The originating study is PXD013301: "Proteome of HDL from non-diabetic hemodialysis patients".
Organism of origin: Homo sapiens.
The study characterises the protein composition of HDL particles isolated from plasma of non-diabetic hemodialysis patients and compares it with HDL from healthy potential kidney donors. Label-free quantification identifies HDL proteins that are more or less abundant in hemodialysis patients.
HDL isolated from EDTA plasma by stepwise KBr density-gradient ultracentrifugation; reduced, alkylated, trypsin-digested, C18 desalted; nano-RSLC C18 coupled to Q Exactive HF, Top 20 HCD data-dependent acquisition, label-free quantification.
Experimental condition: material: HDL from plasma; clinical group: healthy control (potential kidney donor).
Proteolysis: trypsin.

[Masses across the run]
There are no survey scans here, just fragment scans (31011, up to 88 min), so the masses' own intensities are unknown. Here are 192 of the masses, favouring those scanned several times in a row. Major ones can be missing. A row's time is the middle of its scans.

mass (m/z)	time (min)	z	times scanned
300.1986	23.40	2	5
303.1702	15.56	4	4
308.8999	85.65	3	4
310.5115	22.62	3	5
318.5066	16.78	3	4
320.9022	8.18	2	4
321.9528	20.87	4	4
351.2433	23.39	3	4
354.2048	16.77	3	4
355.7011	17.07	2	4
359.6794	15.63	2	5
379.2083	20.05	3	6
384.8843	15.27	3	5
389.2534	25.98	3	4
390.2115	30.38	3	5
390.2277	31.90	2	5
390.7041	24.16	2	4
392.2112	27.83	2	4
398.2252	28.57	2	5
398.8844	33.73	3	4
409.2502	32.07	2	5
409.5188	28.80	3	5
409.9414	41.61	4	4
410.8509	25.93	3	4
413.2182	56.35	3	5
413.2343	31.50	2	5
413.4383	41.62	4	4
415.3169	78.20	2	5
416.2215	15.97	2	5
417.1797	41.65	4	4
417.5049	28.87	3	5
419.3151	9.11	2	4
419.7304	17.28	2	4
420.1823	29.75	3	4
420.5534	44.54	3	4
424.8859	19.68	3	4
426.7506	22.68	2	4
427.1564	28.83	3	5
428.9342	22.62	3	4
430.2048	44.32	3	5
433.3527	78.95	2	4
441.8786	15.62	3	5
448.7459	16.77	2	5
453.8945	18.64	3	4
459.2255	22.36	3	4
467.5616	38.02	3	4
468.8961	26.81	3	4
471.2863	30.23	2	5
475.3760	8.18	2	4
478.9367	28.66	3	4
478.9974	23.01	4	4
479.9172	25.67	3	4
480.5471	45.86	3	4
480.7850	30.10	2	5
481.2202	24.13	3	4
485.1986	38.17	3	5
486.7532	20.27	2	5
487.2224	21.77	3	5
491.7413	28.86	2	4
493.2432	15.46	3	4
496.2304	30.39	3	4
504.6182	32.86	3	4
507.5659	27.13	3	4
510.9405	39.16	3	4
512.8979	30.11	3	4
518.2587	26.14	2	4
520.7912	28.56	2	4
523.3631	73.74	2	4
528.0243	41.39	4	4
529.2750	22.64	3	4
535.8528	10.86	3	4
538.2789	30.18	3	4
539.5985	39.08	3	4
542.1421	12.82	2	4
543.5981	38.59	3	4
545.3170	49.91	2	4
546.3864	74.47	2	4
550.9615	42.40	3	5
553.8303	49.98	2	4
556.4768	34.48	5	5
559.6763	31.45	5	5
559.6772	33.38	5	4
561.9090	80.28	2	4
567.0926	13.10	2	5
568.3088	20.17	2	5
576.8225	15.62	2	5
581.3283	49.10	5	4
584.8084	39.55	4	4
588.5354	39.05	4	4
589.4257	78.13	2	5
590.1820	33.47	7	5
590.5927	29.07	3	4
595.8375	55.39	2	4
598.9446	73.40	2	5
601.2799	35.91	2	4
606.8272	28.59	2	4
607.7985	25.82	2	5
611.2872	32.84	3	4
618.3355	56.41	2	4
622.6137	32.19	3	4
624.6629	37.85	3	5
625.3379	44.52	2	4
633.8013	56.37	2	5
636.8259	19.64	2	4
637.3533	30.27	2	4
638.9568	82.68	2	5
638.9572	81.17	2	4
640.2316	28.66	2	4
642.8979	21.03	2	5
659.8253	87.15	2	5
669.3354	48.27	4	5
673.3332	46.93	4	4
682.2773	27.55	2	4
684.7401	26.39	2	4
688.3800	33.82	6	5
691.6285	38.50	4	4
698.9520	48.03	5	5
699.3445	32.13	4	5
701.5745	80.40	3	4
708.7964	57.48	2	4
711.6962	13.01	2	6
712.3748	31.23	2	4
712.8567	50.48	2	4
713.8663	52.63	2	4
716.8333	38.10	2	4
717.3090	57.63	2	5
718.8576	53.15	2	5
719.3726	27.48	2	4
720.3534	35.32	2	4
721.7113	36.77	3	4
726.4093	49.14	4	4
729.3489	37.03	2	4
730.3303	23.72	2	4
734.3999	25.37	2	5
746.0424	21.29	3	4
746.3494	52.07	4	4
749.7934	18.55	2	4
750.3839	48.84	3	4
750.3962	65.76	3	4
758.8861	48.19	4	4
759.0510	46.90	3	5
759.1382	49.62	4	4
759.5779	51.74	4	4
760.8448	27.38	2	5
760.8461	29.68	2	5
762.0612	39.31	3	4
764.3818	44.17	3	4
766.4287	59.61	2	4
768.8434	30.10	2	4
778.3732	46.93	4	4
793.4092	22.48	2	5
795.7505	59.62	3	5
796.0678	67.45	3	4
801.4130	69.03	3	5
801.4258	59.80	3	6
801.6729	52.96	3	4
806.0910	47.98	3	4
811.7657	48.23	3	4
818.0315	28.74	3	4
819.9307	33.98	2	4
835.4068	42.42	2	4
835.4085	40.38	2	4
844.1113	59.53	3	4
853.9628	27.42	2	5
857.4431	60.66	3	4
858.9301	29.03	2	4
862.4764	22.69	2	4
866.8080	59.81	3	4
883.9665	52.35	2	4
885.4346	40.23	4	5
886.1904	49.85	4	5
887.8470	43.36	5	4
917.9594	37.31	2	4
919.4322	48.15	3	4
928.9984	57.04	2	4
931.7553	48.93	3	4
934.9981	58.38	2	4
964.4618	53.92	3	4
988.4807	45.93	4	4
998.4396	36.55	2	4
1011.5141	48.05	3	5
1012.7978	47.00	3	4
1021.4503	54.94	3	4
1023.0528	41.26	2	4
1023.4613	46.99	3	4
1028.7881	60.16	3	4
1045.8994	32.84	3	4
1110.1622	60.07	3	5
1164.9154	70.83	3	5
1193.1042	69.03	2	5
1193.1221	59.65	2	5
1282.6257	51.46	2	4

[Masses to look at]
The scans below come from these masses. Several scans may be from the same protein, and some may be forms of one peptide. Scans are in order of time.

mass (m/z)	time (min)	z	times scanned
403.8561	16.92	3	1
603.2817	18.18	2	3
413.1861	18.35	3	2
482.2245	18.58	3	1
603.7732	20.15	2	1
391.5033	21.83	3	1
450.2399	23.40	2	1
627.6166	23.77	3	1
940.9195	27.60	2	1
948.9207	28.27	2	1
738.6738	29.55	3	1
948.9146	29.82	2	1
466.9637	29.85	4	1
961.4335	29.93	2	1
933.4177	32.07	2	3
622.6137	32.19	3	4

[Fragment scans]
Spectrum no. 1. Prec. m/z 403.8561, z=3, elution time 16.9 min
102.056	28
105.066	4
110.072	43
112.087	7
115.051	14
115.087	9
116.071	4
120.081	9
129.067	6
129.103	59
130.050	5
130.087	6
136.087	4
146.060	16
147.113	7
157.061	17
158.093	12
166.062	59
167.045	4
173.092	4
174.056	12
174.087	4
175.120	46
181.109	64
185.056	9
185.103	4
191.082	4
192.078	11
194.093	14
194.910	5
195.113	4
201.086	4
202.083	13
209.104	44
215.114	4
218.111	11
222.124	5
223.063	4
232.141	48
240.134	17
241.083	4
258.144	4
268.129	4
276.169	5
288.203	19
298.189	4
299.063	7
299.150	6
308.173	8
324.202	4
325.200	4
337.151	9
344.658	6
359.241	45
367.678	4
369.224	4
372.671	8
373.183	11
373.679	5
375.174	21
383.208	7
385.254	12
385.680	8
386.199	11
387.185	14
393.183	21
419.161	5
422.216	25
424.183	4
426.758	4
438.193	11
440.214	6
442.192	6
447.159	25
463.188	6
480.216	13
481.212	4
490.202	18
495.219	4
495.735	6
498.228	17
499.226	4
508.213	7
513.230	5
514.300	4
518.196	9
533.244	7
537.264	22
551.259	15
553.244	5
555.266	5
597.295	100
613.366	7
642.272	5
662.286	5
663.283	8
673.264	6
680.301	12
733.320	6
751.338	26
Ion assignments: y1 at 175.120 | y2 at 232.141 | y3 at 422.216 | y4 at 551.259 | y5 at 680.301 | y6 at 751.338 | b2 at 202.083 | y1-NH3 at 158.093 | y2-NH3 at 215.114 | y4-H2O at 533.244 | y5-H2O at 662.286 | y8-H2O(2+) at 495.735 | b2-NH3 at 185.056 | b4-NH3 at 442.192 | b5-NH3 at 513.230 | b6-NH3 at 642.272 | a2 at 174.087 | immonium E at 102.056 | immonium R-NH3 at 112.087
Assignment: SNEKAEEW[+3.9949]GR, 90%
From: Serum amyloid A-4 protein (SAA4, P35542)

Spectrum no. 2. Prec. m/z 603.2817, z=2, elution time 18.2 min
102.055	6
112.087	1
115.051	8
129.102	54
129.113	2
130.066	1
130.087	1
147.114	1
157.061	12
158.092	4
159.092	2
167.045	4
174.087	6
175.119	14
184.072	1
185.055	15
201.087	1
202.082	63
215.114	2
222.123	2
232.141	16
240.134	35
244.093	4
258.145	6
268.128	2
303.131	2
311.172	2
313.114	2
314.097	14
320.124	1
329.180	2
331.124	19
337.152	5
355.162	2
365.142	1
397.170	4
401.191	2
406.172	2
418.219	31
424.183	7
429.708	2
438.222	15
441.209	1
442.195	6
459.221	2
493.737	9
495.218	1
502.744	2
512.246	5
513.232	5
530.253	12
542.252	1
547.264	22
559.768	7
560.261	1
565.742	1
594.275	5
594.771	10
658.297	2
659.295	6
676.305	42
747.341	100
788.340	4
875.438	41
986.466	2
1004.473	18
Relative to scan 1, the neutral mass is about 4.00 Da lighter. Recurring here: that scan's b2, y1 and y2. Moved by the same mass: that scan's y3 to 418.219, y4 to 547.264, y5 to 676.305, y6 to 747.341.
Ion assignments: y1 at 175.119 | y2 at 232.141 | y3 at 418.219 | y4 at 547.264 | y5 at 676.305 | y6 at 747.341 | y7 at 875.438 | y7(2+) at 438.222 | y8 at 1004.473 | y8(2+) at 502.744 | y9(2+) at 559.768 | b2 at 202.082 | b3 at 331.124 | b4 at 459.221 | b5 at 530.253 | b6 at 659.295 | b7 at 788.340 | y1-NH3 at 158.092 | y2-NH3 at 215.114 | y3-NH3 at 401.191 | y5-H2O at 658.297 | y7-NH3(2+) at 429.708 | y8-H2O at 986.466 | y8-H2O(2+) at 493.737 | b2-H2O at 184.072 | b2-NH3 at 185.055 | b3-H2O at 313.114 | b3-NH3 at 314.097 | b4-H2O at 441.209 | b4-NH3 at 442.195 | b5-H2O at 512.246 | b5-NH3 at 513.232 | a2 at 174.087 | a3 at 303.131 | prec-H2O(2+) at 594.275 | prec-NH3(2+) at 594.771 | AE internal at 201.087 | EK-H2O internal at 240.134 | NE internal at 244.093 | EK internal at 258.145 | EKA-H2O internal at 311.172 | EKA internal at 329.180 | immonium E at 102.055 | immonium R-NH3 at 112.087 | immonium R at 129.113 | immonium W at 159.092
Assignment: SNEKAEEWGR, 99%
From: Serum amyloid A-4 protein (SAA4, P35542)

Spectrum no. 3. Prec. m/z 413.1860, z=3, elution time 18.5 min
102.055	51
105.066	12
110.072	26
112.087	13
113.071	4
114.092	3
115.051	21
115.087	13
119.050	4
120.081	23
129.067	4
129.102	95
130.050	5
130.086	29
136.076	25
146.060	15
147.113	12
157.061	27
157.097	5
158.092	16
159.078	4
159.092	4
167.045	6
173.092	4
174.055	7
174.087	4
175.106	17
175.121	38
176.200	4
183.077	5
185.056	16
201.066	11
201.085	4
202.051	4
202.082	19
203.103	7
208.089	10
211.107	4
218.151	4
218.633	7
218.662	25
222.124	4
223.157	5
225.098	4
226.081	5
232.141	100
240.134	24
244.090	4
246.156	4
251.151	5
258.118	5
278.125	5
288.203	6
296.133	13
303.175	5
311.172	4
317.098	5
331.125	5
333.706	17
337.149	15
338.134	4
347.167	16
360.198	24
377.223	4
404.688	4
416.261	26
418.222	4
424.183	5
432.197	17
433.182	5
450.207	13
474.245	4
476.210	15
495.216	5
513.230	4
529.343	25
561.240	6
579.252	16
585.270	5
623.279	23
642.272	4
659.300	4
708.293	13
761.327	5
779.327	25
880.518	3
Against scan 2, the neutral mass is about 31.99 Da heavier. Recurring here: that scan's b2, b3, b6, y1 and y2. Moved by the same mass: that scan's y3 to 450.207, y4 to 579.252, y5 to 708.293, y6 to 779.327.
Ion assignments: y1 at 175.121 | y2 at 232.141 | y3 at 450.207 | y4 at 579.252 | y5 at 708.293 | y6 at 779.327 | b2 at 202.082 | b3 at 331.125 | b6 at 659.300 | y1-NH3 at 158.092 | y3-H2O at 432.197 | y3-NH3 at 433.182 | y4-H2O at 561.240 | y6-H2O at 761.327 | b2-NH3 at 185.056 | b5-NH3 at 513.230 | b6-NH3 at 642.272 | a2 at 174.087 | immonium E at 102.055 | immonium R-NH3 at 112.087 | immonium W at 159.092
Assignment: SNEKAEEW[+31.9898]GR, 90%
From: Serum amyloid A-4 protein (SAA4, P35542)

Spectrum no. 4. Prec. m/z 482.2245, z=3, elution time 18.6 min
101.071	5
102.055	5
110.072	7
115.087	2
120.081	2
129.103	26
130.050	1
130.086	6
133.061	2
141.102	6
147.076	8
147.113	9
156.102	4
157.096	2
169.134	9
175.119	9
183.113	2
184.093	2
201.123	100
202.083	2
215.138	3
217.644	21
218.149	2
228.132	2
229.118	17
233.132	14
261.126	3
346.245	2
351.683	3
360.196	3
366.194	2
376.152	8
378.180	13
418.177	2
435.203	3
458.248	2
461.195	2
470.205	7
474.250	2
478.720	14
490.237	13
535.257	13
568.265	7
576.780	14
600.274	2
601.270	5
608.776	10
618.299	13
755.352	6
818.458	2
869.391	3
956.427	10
Ion assignments: y1 at 175.119 | y4 at 490.237 | y5 at 618.299 | y6 at 755.352 | y6(2+) at 378.180 | y7 at 869.391 | y7(2+) at 435.203 | y8 at 956.427 | y8(2+) at 478.720 | y9(2+) at 535.257 | y10(2+) at 608.776 | b2 at 229.118 | b3 at 376.152 | y5-H2O at 600.274 | y5-NH3 at 601.270 | y8-NH3(2+) at 470.205 | y10-CH4SO(2+) at 576.780 | a2 at 201.123 | SN internal at 202.083 | IM[+15.9949]-CO internal at 233.132 | IM[+15.9949] internal at 261.126 | immonium Q at 101.071 | immonium H at 110.072
Assignment: DIM[+15.9949]ISNHQNSNR, 99%
From: Serum amyloid A-4 protein (SAA4, P35542)

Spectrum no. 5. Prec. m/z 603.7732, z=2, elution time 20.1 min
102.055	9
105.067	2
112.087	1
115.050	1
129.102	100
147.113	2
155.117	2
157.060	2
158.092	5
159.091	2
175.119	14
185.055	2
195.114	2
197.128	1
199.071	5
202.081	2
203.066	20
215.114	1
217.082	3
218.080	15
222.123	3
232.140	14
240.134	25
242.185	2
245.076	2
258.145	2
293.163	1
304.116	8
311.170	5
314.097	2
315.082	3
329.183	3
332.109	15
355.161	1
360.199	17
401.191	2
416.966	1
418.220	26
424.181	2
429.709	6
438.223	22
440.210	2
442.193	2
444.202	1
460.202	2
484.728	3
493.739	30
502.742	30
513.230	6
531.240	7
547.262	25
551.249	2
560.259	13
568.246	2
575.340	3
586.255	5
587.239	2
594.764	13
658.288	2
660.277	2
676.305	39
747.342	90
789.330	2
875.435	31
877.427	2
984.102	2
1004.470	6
Against scan 2, this peptide measures about 0.98 Da heavier. The peaks in common include that scan's y3, y4, y5, y6, y7, y7(2+), y8 and y8(2+). Moved by the same mass: scan 2's b2 to 203.066, b3 to 332.109, b4 to 460.202, b5 to 531.240, b6 to 660.277.
Ion assignments: y1 at 175.119 | y2 at 232.140 | y3 at 418.220 | y4 at 547.262 | y5 at 676.305 | y6 at 747.342 | y7 at 875.435 | y7(2+) at 438.223 | y8 at 1004.470 | y8(2+) at 502.742 | y9(2+) at 560.259 | b2 at 203.066 | b3 at 332.109 | b4 at 460.202 | b5 at 531.240 | b6 at 660.277 | b7 at 789.330 | y1-NH3 at 158.092 | y2-NH3 at 215.114 | y3-NH3 at 401.191 | y5-H2O at 658.288 | y7-NH3(2+) at 429.709 | y8-H2O(2+) at 493.739 | y9-H2O(2+) at 551.249 | b2-H2O at 185.055 | b3-H2O at 314.097 | b3-NH3 at 315.082 | b4-H2O at 442.193 | b5-H2O at 513.230 | a3 at 304.116 | prec-H2O(2+) at 594.764 | N[+0.9840]E-CO internal at 217.082 | EK-H2O internal at 240.134 | N[+0.9840]E internal at 245.076 | EK internal at 258.145 | EKA-H2O internal at 311.170 | EKA internal at 329.183 | immonium E at 102.055 | immonium R-NH3 at 112.087 | immonium W at 159.091
Assignment: SN[+0.9840]EKAEEWGR, 99%
From: Serum amyloid A-4 protein (SAA4, P35542)

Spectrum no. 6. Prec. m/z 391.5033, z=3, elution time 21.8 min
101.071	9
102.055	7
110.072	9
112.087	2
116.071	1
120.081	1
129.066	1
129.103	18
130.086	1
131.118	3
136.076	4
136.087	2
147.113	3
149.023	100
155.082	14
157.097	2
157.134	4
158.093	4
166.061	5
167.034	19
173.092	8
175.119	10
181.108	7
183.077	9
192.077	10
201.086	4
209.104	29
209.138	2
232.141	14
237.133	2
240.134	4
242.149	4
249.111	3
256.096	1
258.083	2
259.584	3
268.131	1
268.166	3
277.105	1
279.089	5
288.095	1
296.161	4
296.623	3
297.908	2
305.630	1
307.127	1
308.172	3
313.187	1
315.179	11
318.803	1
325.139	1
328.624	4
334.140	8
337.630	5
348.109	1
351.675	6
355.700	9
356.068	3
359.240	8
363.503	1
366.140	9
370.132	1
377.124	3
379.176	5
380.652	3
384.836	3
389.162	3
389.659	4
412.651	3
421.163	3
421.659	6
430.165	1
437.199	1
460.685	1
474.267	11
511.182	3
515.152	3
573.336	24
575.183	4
Ion assignments: y1 at 175.119 | y2 at 232.141 | y3 at 379.176 | y4(2+) at 259.584 | y5 at 575.183 | y5(2+) at 288.095 | y6(2+) at 337.630 | y7(2+) at 366.140 | y8(2+) at 430.165 | b2 at 201.086 | y1-NH3 at 158.093 | y3-CH4SO at 315.179 | y5-CH4SO at 511.182 | y5-CH4SO(2+) at 256.096 | y5-H2O(2+) at 279.089 | y6-CH4SO(2+) at 305.630 | y6-H2O(2+) at 328.624 | y7-CH4SO(2+) at 334.140 | y8-H2O(2+) at 421.163 | y8-NH3(2+) at 421.659 | b2-H2O at 183.077 | b3-H2O at 296.161 | a1 at 102.055 | a2 at 173.092 | ALQ internal at 313.187 | immonium Q at 101.071 | immonium R-NH3 at 112.087
Assignment: EALQGVGDM[+15.9949]GR with an aluminium ion in place of three protons (+23.958 Da); the site is not settled, 90%
From: Serum amyloid A-4 protein (SAA4, P35542)

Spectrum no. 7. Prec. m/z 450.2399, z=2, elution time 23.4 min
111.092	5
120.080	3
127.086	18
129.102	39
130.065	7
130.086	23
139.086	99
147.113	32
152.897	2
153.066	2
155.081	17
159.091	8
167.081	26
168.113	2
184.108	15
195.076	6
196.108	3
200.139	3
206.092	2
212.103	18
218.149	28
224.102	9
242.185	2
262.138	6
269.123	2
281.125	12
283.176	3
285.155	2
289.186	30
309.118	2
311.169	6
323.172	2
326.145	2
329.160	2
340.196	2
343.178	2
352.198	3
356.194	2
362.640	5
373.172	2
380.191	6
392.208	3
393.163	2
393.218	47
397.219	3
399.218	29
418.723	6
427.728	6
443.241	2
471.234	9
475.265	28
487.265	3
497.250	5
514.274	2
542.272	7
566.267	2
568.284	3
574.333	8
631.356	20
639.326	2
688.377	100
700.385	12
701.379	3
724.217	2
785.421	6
Ion assignments: y1 at 147.113 | y2 at 218.149 | y3 at 289.186 | y4 at 475.265 | y5 at 574.333 | y6 at 631.356 | y7 at 688.377 | y8(2+) at 393.218 | b2 at 212.103 | b3 at 269.123 | b4 at 326.145 | y1-H2O at 129.102 | y1-NH3 at 130.086 | y2-H2O at 200.139 | a2 at 184.108 | PG-CO internal at 127.086 | PG internal at 155.081 | PGGV internal at 311.169 | WAA internal at 329.160 | GVW internal at 343.178 | PGGVW internal at 497.250 | PGGVWA internal at 568.284 | immonium W at 159.091
Assignment: [+57.0215]-GPGGVWAAK, 80%
From: Serum amyloid A-4 protein (SAA4, P35542), if the peptide is right

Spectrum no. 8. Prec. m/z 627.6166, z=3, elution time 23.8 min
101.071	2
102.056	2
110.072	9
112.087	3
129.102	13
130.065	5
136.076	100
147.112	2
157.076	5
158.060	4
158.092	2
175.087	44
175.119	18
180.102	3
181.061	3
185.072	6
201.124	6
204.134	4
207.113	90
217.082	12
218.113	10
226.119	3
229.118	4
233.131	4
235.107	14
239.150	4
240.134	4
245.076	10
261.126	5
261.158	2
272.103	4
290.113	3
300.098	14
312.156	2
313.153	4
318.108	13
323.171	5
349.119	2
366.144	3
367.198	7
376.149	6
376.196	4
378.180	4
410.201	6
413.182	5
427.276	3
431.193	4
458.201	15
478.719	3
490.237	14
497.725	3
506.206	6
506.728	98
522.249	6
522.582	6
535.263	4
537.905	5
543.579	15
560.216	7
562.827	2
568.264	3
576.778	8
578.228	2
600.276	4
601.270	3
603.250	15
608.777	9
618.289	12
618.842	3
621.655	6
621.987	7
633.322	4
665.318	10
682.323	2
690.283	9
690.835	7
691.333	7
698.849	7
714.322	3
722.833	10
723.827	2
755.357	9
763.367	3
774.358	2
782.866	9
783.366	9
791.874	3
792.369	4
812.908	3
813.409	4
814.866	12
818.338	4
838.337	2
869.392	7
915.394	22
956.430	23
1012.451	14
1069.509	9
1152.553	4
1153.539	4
Compared with scan 4, this peptide measures about 436.18 Da heavier. Recurring here: scan 4's y5, y6, y6(2+), y7, y8, y8(2+), y9(2+) and y10(2+).
Ion assignments: y1 at 175.119 | y3 at 376.196 | y4 at 490.237 | y5 at 618.289 | y6 at 755.357 | y6(2+) at 378.180 | y7 at 869.392 | y8 at 956.430 | y8(2+) at 478.719 | y9 at 1069.509 | y9(2+) at 535.263 | y10(2+) at 608.777 | y11(2+) at 665.318 | y12(2+) at 722.833 | b2 at 235.107 | b8 at 1012.451 | y1-NH3 at 158.092 | y5-NH3 at 601.270 | y10-CH4SO at 1152.553 | y10-CH4SO(2+) at 576.778 | y11-CH4SO(2+) at 633.322 | y12-CH4SO(2+) at 690.835 | y12-NH3(2+) at 714.322 | y13-H2O(2+) at 814.866 | a2 at 207.113 | IS internal at 201.124 | DI internal at 229.118 | IM[+15.9949]-CO internal at 233.131 | IM[+15.9949] internal at 261.126 | W[+15.9949]D-CO internal at 290.113 | W[+15.9949]D internal at 318.108 | YW[+15.9949] internal at 366.144 | W[+15.9949]DI internal at 431.193 | W[+15.9949]DIM[+15.9949] internal at 578.228 | immonium Q at 101.071 | immonium H at 110.072 | immonium R-NH3 at 112.087 | immonium Y at 136.076 | y12-CH4SO(2+) isotope at 691.333
Assignment: AYW[+15.9949]DIM[+15.9949]ISNHQNSNR, 90%
From: Serum amyloid A-4 protein (SAA4, P35542)

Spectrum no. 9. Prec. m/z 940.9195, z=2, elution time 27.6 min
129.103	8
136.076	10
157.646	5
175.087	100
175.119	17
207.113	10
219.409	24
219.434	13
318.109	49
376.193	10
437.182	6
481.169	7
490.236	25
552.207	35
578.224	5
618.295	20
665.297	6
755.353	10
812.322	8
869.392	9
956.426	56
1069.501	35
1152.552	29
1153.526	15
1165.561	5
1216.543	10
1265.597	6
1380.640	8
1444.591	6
Same neutral mass as scan 8, in a different charge state, but 4 min later. The peaks in common include that scan's y1, y3, y4, y5, y6, y7, y8 and y9.
Ion assignments: y1 at 175.119 | y3 at 376.193 | y4 at 490.236 | y5 at 618.295 | y6 at 755.353 | y7 at 869.392 | y8 at 956.426 | y9 at 1069.501 | y10 at 1216.543 | b3 at 437.182 | b4 at 552.207 | b5 at 665.297 | b6 at 812.322 | y10-CH4SO at 1152.552 | a2 at 207.113 | W[+15.9949]D internal at 318.109 | YW[+15.9949]D internal at 481.169 | W[+15.9949]DIM[+15.9949] internal at 578.224 | immonium Y at 136.076
Assignment: AYW[+15.9949]DIM[+15.9949]ISNHQNSNR, 70%
From: Serum amyloid A-4 protein (SAA4, P35542), if the peptide is right

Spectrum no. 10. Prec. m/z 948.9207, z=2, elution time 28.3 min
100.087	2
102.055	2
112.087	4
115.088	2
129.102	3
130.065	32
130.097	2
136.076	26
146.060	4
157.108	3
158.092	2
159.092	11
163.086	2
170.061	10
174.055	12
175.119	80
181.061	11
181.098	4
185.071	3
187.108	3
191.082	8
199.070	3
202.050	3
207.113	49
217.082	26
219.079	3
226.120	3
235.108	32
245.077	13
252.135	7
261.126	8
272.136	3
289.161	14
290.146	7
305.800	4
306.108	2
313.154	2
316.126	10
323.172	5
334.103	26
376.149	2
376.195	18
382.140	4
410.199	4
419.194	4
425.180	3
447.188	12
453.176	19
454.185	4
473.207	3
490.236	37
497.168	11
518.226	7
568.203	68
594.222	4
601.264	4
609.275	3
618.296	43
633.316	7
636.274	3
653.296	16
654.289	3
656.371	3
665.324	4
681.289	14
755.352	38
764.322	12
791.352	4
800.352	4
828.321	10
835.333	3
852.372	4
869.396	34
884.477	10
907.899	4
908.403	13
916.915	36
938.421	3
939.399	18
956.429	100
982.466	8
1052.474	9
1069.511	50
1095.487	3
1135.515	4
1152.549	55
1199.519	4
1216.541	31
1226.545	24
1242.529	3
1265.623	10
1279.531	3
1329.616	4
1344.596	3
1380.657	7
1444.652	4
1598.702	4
Relative to scan 8, the neutral mass is about 16.00 Da heavier. The peaks in common include that scan's y3, y4, y5, y6, y7, y8, y9 and y11(2+).
Ion assignments: y1 at 175.119 | y2 at 289.161 | y3 at 376.195 | y4 at 490.236 | y5 at 618.296 | y6 at 755.352 | y7 at 869.396 | y8 at 956.429 | y9 at 1069.511 | y10 at 1216.541 | y11 at 1329.616 | y11(2+) at 665.324 | y12 at 1444.652 | b2 at 235.108 | b3 at 453.176 | b4 at 568.203 | b5 at 681.289 | b6 at 828.321 | b10 at 1279.531 | y1-H2O at 157.108 | y1-NH3 at 158.092 | y2-NH3 at 272.136 | y4-NH3 at 473.207 | y5-NH3 at 601.264 | y7-NH3 at 852.372 | y8-H2O at 938.421 | y8-NH3 at 939.399 | y9-NH3 at 1052.474 | y10-CH4SO at 1152.549 | y10-NH3 at 1199.519 | y11-CH4SO(2+) at 633.316 | y12-CH4SO at 1380.657 | b6-CH4SO at 764.322 | a2 at 207.113 | a3 at 425.180 | a5 at 653.296 | prec-CH4SO(2+) at 916.915 | IM[+15.9949] internal at 261.126 | W[+31.9898]D-CO internal at 306.108 | NSN internal at 316.126 | W[+31.9898]D internal at 334.103 | YW[+31.9898] internal at 382.140 | W[+31.9898]DI internal at 447.188 | YW[+31.9898]D internal at 497.168 | W[+31.9898]DIM[+15.9949] internal at 594.222 | immonium R-NH3 at 112.087 | immonium Y at 136.076 | immonium W at 159.092
Assignment: AYW[+31.9898]DIM[+15.9949]ISNHQNSNR, 90%
From: Serum amyloid A-4 protein (SAA4, P35542)

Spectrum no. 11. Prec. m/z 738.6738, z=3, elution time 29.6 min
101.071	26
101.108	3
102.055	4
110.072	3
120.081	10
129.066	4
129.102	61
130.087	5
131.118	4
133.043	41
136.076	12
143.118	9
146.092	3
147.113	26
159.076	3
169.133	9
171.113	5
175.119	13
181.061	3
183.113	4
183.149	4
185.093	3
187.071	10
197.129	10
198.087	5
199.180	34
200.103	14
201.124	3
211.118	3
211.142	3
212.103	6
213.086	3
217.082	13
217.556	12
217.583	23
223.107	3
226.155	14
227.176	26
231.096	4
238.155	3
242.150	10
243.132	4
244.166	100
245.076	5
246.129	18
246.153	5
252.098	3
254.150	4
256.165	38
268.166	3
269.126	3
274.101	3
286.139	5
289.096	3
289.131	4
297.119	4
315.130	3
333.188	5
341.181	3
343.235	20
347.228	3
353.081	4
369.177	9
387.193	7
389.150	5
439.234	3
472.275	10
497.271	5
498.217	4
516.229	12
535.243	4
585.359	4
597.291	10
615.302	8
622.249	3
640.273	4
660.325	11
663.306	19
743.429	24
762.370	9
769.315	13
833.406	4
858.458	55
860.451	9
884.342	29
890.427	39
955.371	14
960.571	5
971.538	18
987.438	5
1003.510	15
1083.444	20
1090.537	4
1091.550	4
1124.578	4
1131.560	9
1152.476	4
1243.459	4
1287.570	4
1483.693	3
Ion assignments: y1 at 147.113 | y2 at 244.166 | y3 at 343.235 | y4 at 472.275 | y5 at 585.359 | y7 at 743.429 | y8 at 858.458 | y9 at 971.538 | y10 at 1131.560 | b2 at 289.131 | b5 at 640.273 | b6 at 769.315 | b7 at 884.342 | b8 at 955.371 | b9 at 1083.444 | b10 at 1243.459 | b10(2+) at 622.249 | y1-H2O at 129.102 | y1-NH3 at 130.087 | y2-H2O at 226.155 | a1 at 101.108 | DGT internal at 274.101 | IDG internal at 286.139 | DAQ internal at 315.130 | C[+57.0215]ID internal at 389.150 | immonium Q at 101.071 | immonium E at 102.055 | immonium C(cam) at 133.043 | immonium Y at 136.076
Assignment: KC[+57.0215]SYTEDAQC[+57.0215]IDGTIEVPK, 99%
From: Beta-2-glycoprotein 1 (APOH, P02749)

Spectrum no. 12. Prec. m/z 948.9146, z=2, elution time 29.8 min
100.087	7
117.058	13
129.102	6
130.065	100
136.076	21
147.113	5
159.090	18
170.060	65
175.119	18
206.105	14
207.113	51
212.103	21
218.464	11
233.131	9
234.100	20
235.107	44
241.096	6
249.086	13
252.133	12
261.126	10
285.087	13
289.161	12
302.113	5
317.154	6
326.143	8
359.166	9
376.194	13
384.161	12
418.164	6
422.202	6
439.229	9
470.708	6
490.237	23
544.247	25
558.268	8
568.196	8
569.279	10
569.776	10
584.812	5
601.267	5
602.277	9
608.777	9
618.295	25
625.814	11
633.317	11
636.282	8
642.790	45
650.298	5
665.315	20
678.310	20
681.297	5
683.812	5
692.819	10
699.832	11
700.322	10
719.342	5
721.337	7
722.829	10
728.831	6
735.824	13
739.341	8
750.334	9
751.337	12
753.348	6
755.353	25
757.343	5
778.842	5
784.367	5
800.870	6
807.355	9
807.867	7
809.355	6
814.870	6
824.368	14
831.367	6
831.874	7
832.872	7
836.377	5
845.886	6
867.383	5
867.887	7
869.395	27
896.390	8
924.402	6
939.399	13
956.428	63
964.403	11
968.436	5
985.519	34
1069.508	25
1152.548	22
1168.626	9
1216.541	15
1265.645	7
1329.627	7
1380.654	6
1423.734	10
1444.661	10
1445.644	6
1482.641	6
The same precursor as scan 10, but 2 min later. Recurring here: that scan's y6, y7, y8, y9, y10, y11, y11(2+) and y12.
Ion assignments: y1 at 175.119 | y2 at 289.161 | y3 at 376.194 | y4 at 490.237 | y5 at 618.295 | y6 at 755.353 | y7 at 869.395 | y8 at 956.428 | y9 at 1069.508 | y10 at 1216.541 | y10(2+) at 608.777 | y11 at 1329.627 | y11(2+) at 665.315 | y12 at 1444.661 | y12(2+) at 722.829 | y13(2+) at 831.874 | b2 at 235.107 | b4 at 568.196 | b5 at 681.297 | y3-NH3 at 359.166 | y5-NH3 at 601.267 | y8-NH3 at 939.399 | y10-CH4SO at 1152.548 | y11-CH4SO(2+) at 633.317 | y12-CH4SO at 1380.654 | a2 at 207.113 | immonium Y at 136.076 | immonium W at 159.090
Assignment: AYW[+31.9898]DIM[+15.9949]ISNHQNSNR, 90%
From: Serum amyloid A-4 protein (SAA4, P35542)

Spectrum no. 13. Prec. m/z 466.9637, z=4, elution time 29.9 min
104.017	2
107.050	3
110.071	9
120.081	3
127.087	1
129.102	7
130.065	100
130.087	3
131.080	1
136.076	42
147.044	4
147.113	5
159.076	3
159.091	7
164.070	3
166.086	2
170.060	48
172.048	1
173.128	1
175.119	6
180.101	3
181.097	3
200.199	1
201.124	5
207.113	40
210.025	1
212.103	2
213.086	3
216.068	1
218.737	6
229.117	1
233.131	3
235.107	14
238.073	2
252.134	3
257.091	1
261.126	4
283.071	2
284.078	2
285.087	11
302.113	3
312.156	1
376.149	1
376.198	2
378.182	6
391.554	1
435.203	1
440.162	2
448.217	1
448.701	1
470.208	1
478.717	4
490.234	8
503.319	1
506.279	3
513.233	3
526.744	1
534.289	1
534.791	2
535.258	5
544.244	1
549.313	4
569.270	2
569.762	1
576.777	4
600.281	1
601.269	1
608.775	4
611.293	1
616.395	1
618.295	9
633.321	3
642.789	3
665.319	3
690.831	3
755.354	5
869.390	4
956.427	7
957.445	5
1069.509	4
Relative to scan 8, this peptide measures about 16.00 Da lighter. Shared peaks include scan 8's y6(2+), y7, y8, y8(2+), y9, y9(2+), y10(2+) and y11(2+).
Ion assignments: y1 at 175.119 | y3 at 376.198 | y4 at 490.234 | y5 at 618.295 | y6 at 755.354 | y6(2+) at 378.182 | y7 at 869.390 | y7(2+) at 435.203 | y8 at 956.427 | y8(2+) at 478.717 | y9 at 1069.509 | y9(2+) at 535.258 | y10(2+) at 608.775 | y11(2+) at 665.319 | y13(3+) at 544.244 | b2 at 235.107 | y5-H2O at 600.281 | y5-NH3 at 601.269 | y8-NH3(2+) at 470.208 | y9-NH3(2+) at 526.744 | y10-CH4SO(2+) at 576.777 | y11-CH4SO(2+) at 633.321 | a2 at 207.113 | immonium H at 110.071 | immonium Y at 136.076 | immonium W at 159.091
Assignment: AYWDIM[+15.9949]ISNHQNSNR, 99%
From: Serum amyloid A-4 protein (SAA4, P35542)

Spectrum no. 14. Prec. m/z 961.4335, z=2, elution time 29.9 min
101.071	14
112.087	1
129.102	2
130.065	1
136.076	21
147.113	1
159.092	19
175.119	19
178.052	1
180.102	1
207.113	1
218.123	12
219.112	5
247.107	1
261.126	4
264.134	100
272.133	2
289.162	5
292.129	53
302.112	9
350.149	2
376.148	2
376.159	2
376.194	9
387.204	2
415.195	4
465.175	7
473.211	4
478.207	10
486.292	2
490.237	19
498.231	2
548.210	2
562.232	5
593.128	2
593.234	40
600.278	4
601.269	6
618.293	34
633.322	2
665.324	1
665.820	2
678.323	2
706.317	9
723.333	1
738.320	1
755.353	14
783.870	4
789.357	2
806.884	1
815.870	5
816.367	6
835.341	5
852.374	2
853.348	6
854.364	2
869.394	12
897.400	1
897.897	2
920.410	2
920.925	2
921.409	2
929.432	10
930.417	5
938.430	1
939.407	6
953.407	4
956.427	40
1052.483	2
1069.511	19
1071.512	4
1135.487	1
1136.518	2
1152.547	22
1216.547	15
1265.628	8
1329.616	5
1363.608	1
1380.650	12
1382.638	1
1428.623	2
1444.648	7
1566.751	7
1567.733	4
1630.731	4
Compared with scan 8, the neutral mass is about 41.02 Da heavier. Recurring here: scan 8's y3, y4, y5, y6, y7, y8, y9 and y11(2+).
Ion assignments: y1 at 175.119 | y2 at 289.162 | y3 at 376.194 | y4 at 490.237 | y5 at 618.293 | y6 at 755.353 | y7 at 869.394 | y8 at 956.427 | y9 at 1069.511 | y10 at 1216.547 | y11 at 1329.616 | y11(2+) at 665.324 | y12 at 1444.648 | y13 at 1630.731 | y13(2+) at 815.870 | y14(2+) at 897.400 | b2 at 292.129 | b3 at 478.207 | b4 at 593.234 | b5 at 706.317 | b6 at 853.348 | y2-NH3 at 272.133 | y4-NH3 at 473.211 | y5-H2O at 600.278 | y5-NH3 at 601.269 | y6-NH3 at 738.320 | y7-NH3 at 852.374 | y8-NH3 at 939.407 | y9-NH3 at 1052.483 | y10-CH4SO at 1152.547 | y11-CH4SO at 1265.628 | y11-CH4SO(2+) at 633.322 | y12-CH4SO at 1380.650 | y13-CH4SO(2+) at 783.870 | b6-CH4SO at 789.357 | b6-H2O at 835.341 | a1 at 101.071 | a2 at 264.134 | a5 at 678.323 | prec-CH4SO(2+) at 929.432 | IM[+15.9949] internal at 261.126 | WD internal at 302.112 | YW internal at 350.149 | WDI internal at 415.195 | YWD internal at 465.175 | WDIM[+15.9949] internal at 562.232 | immonium R-NH3 at 112.087 | immonium Y at 136.076 | immonium W at 159.092 | y11(2+) isotope at 665.820 | y13(2+) isotope at 816.367 | y14(2+) isotope at 897.897
Assignment: [+57.0215]-AYWDIM[+15.9949]ISNHQNSNR, 90%
From: Serum amyloid A-4 protein (SAA4, P35542)

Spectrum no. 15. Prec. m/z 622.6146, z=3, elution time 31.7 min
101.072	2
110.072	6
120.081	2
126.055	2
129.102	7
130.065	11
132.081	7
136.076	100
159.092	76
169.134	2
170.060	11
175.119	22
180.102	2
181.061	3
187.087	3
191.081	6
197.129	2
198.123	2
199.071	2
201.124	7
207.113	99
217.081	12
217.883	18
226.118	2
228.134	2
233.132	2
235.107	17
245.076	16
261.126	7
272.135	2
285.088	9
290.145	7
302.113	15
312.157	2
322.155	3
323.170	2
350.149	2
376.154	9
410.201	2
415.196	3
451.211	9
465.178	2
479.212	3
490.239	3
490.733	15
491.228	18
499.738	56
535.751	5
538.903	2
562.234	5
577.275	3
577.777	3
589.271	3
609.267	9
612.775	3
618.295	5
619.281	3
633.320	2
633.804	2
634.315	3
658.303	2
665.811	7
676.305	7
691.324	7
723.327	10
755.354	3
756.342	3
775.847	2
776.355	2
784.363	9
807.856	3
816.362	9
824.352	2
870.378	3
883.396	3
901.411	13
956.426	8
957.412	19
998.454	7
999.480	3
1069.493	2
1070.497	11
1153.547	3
Relative to scan 13, the neutral mass is about 1.00 Da heavier. Shared peaks include scan 13's b2 and y1. Shifted by that mass: that scan's y4 to 491.228, y5 to 619.281, y6 to 756.342, y7 to 870.378, y8 to 957.412.
Ion assignments: y1 at 175.119 | y2 at 290.145 | y4 at 491.228 | y5 at 619.281 | y6 at 756.342 | y7 at 870.378 | y8 at 957.412 | y8(2+) at 479.212 | y9 at 1070.497 | y9(2+) at 535.751 | y10(2+) at 609.267 | y11(2+) at 665.811 | y12(2+) at 723.327 | y13(2+) at 816.362 | b2 at 235.107 | y2-H2O at 272.135 | y12-CH4SO(2+) at 691.324 | y13-CH4SO(2+) at 784.363 | y13-NH3(2+) at 807.856 | a2 at 207.113 | IS internal at 201.124 | IM[+15.9949]-CO internal at 233.132 | IM[+15.9949] internal at 261.126 | WD internal at 302.113 | YW-CO internal at 322.155 | YW internal at 350.149 | DIM[+15.9949] internal at 376.154 | WDI internal at 415.196 | YWD internal at 465.178 | WDIM[+15.9949] internal at 562.234 | immonium Q at 101.072 | immonium H at 110.072 | immonium Y at 136.076 | immonium W at 159.092
Assignment: AYWDIM[+15.9949]ISNHQNSN[+0.9840]R, 60%; alternatively AYWDIM[+15.9949]ISN[+0.9840]HQNSNR, 35%
The fragments leave the site open.
From: Serum amyloid A-4 protein (SAA4, P35542)

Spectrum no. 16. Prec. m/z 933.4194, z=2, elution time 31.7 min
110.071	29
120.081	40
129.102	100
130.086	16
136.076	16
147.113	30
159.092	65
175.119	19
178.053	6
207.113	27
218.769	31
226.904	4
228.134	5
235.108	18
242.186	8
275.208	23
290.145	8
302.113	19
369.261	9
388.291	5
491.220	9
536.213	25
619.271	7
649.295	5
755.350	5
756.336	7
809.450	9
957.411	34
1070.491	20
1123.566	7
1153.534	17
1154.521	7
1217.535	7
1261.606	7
Against scan 13, this peptide measures about 1.00 Da heavier. The peaks in common include that scan's b2 and y1. Shifted by that mass: that scan's y4 to 491.220, y6 to 756.336, y8 to 957.411, y9 to 1070.491.
Ion assignments: y1 at 175.119 | y2 at 290.145 | y4 at 491.220 | y5 at 619.271 | y6 at 756.336 | y8 at 957.411 | y9 at 1070.491 | y10 at 1217.535 | b2 at 235.108 | b4 at 536.213 | b5 at 649.295 | y10-CH4SO at 1153.534 | a2 at 207.113 | WD internal at 302.113 | immonium H at 110.071 | immonium Y at 136.076 | immonium W at 159.092
Assignment: AYWDIM[+15.9949]ISNHQNSN[+0.9840]R, 95%
From: Serum amyloid A-4 protein (SAA4, P35542)

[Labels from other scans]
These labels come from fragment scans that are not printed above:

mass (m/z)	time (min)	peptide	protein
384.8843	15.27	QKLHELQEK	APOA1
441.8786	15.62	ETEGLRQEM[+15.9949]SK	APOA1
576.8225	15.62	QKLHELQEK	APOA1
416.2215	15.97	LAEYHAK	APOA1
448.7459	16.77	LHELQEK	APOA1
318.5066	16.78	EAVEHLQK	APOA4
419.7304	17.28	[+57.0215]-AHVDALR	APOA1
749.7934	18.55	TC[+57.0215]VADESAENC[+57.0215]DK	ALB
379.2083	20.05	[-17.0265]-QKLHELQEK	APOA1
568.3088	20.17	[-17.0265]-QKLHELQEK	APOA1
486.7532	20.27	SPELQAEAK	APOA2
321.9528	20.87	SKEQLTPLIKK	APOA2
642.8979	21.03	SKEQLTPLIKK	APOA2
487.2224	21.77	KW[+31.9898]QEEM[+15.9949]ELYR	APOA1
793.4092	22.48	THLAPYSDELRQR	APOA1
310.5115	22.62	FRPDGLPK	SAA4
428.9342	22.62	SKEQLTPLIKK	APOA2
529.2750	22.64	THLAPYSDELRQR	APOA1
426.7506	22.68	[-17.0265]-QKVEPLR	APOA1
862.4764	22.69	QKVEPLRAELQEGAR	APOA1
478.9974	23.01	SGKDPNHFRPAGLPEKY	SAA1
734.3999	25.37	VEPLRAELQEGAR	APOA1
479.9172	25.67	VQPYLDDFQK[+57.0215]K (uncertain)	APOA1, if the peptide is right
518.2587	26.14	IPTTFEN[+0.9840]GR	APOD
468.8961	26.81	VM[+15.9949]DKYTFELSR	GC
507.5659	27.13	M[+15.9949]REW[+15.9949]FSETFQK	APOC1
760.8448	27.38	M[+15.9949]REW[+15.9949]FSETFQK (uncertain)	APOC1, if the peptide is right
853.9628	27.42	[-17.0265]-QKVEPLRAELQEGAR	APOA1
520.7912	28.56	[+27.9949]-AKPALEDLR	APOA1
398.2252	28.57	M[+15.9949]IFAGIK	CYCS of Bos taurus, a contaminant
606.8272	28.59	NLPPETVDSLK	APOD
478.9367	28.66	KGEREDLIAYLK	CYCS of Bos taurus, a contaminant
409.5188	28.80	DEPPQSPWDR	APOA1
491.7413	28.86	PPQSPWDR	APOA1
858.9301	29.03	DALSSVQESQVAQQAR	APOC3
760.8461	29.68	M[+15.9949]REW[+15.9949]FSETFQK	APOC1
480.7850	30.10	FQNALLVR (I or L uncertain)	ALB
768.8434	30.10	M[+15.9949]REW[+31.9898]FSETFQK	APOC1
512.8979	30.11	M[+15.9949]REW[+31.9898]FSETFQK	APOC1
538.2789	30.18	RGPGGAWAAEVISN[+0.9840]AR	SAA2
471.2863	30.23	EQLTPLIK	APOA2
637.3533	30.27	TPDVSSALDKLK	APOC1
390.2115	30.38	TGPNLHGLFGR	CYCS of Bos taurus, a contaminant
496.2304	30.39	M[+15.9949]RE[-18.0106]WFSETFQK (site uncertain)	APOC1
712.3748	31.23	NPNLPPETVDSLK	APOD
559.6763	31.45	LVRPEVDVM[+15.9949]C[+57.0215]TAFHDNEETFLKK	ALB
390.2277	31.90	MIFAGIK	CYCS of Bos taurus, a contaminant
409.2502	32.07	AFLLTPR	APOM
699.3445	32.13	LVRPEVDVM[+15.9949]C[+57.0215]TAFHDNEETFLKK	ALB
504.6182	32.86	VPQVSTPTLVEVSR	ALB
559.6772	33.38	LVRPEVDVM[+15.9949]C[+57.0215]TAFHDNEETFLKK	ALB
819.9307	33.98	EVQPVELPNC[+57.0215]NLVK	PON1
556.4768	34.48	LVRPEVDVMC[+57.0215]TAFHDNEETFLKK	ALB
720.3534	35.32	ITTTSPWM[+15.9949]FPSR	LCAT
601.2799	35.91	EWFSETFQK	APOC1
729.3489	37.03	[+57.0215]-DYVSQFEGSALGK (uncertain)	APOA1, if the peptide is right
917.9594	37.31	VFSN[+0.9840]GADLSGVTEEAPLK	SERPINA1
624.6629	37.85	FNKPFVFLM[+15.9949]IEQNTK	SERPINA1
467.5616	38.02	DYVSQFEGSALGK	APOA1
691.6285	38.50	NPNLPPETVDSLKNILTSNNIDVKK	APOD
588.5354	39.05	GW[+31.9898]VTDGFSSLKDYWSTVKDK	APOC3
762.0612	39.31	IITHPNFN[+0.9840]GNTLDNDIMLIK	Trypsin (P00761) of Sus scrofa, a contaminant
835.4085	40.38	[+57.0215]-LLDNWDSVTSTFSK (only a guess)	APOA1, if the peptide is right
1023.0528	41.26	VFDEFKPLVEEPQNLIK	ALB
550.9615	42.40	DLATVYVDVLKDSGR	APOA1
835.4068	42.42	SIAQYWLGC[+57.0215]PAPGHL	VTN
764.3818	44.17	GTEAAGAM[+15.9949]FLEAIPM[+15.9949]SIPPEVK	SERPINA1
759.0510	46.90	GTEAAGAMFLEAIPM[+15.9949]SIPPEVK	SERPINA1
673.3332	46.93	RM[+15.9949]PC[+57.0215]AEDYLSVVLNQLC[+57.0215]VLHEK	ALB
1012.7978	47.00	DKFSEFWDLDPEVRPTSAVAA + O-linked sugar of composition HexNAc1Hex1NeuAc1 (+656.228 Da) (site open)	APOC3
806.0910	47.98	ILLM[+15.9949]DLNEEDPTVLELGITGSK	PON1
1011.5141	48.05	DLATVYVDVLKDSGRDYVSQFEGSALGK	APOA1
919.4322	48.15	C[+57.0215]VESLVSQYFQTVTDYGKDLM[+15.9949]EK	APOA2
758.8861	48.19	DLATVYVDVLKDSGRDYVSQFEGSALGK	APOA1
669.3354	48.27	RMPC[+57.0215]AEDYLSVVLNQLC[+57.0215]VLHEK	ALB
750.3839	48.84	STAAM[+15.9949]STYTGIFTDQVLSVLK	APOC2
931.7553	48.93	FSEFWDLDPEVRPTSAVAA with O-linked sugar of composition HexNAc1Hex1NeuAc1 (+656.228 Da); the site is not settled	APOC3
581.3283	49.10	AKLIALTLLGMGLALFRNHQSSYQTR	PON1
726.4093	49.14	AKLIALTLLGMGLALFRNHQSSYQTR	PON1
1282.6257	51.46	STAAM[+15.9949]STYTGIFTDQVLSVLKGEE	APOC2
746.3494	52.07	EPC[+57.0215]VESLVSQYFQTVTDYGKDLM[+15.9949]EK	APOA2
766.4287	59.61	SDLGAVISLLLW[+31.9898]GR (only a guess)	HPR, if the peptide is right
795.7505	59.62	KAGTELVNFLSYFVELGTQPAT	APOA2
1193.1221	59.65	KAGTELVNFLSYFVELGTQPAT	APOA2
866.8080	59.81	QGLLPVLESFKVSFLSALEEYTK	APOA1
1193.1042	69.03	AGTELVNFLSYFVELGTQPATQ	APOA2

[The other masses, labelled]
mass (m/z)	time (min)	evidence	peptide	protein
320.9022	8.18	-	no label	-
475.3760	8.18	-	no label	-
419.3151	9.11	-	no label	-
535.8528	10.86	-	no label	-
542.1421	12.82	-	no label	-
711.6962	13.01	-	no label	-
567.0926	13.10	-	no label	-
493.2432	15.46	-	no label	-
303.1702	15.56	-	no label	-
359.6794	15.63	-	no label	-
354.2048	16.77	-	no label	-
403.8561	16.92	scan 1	SNEKAEEW[+3.9949]GR	SAA4
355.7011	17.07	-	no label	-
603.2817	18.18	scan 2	SNEKAEEWGR	SAA4
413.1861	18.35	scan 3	SNEKAEEW[+31.9898]GR	SAA4
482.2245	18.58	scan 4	DIM[+15.9949]ISNHQNSNR	SAA4
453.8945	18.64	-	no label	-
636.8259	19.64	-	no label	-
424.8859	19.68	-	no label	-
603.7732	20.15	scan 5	SN[+0.9840]EKAEEWGR	SAA4
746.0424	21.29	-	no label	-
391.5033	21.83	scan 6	EALQGVGDM[+15.9949]GR with an aluminium ion in place of three protons (+23.958 Da) (unlocalised)	SAA4
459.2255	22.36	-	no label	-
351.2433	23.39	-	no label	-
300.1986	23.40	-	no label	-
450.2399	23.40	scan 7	[+57.0215]-GPGGVWAAK (uncertain)	SAA4, if the peptide is right
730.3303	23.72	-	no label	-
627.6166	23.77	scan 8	AYW[+15.9949]DIM[+15.9949]ISNHQNSNR	SAA4
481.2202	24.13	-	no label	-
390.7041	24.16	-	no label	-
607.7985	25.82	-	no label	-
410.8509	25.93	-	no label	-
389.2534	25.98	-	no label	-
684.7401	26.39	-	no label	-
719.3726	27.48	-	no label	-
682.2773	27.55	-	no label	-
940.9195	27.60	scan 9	AYW[+15.9949]DIM[+15.9949]ISNHQNSNR (uncertain)	SAA4, if the peptide is right
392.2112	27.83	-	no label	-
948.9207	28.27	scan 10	AYW[+31.9898]DIM[+15.9949]ISNHQNSNR	SAA4
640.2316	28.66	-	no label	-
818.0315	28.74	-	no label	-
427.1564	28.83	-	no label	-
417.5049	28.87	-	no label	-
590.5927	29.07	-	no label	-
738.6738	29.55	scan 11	KC[+57.0215]SYTEDAQC[+57.0215]IDGTIEVPK	APOH
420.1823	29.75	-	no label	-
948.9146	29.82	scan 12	AYW[+31.9898]DIM[+15.9949]ISNHQNSNR	SAA4
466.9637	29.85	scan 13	AYWDIM[+15.9949]ISNHQNSNR	SAA4
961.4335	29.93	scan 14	[+57.0215]-AYWDIM[+15.9949]ISNHQNSNR	SAA4
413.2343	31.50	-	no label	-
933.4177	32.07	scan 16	AYWDIM[+15.9949]ISNHQNSN[+0.9840]R	SAA4
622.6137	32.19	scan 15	AYWDIM[+15.9949]ISNHQNSN[+0.9840]R (site uncertain)	SAA4
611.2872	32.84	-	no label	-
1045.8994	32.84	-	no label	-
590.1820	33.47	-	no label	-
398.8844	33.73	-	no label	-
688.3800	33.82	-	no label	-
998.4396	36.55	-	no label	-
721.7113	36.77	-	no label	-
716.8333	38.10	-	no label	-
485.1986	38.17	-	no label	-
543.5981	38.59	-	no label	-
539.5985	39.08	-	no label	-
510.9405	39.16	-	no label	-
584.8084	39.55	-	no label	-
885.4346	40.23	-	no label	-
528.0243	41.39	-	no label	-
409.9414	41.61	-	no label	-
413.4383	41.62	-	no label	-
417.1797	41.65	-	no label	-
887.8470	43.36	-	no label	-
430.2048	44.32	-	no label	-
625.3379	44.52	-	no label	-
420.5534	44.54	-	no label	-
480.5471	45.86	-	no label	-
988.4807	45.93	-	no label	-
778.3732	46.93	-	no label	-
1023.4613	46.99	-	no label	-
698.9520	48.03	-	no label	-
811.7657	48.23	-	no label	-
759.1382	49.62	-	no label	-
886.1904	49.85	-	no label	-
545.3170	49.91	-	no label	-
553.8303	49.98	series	likely an ethoxylated polymer, in a series with steps of C2H4O	-
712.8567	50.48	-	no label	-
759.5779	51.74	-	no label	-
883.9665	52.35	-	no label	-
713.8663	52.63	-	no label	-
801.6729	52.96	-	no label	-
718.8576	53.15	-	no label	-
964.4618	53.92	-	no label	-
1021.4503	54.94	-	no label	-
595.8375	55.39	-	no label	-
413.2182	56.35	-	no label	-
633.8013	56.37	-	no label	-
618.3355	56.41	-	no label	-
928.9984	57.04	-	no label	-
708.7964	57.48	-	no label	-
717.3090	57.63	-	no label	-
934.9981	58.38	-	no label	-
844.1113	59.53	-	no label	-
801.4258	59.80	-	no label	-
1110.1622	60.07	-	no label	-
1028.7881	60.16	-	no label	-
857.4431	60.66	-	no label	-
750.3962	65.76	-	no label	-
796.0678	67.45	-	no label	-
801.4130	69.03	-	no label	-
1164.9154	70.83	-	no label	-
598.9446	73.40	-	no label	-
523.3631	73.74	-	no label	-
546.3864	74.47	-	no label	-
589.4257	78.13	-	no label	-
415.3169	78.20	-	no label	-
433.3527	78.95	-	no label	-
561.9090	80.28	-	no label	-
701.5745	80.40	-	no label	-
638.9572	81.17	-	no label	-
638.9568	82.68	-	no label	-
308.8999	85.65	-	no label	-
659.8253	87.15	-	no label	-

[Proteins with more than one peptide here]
- Scans 1, 2, 3, 4, 5, 6, 8, 10, 12, 13, 14, 15 and 16: 4 peptides of Serum amyloid A-4 protein (SAA4, P35542). These scans cover residues 27-52 and 104-113 of its 130 residues. Scans 7 and 9 may belong here too.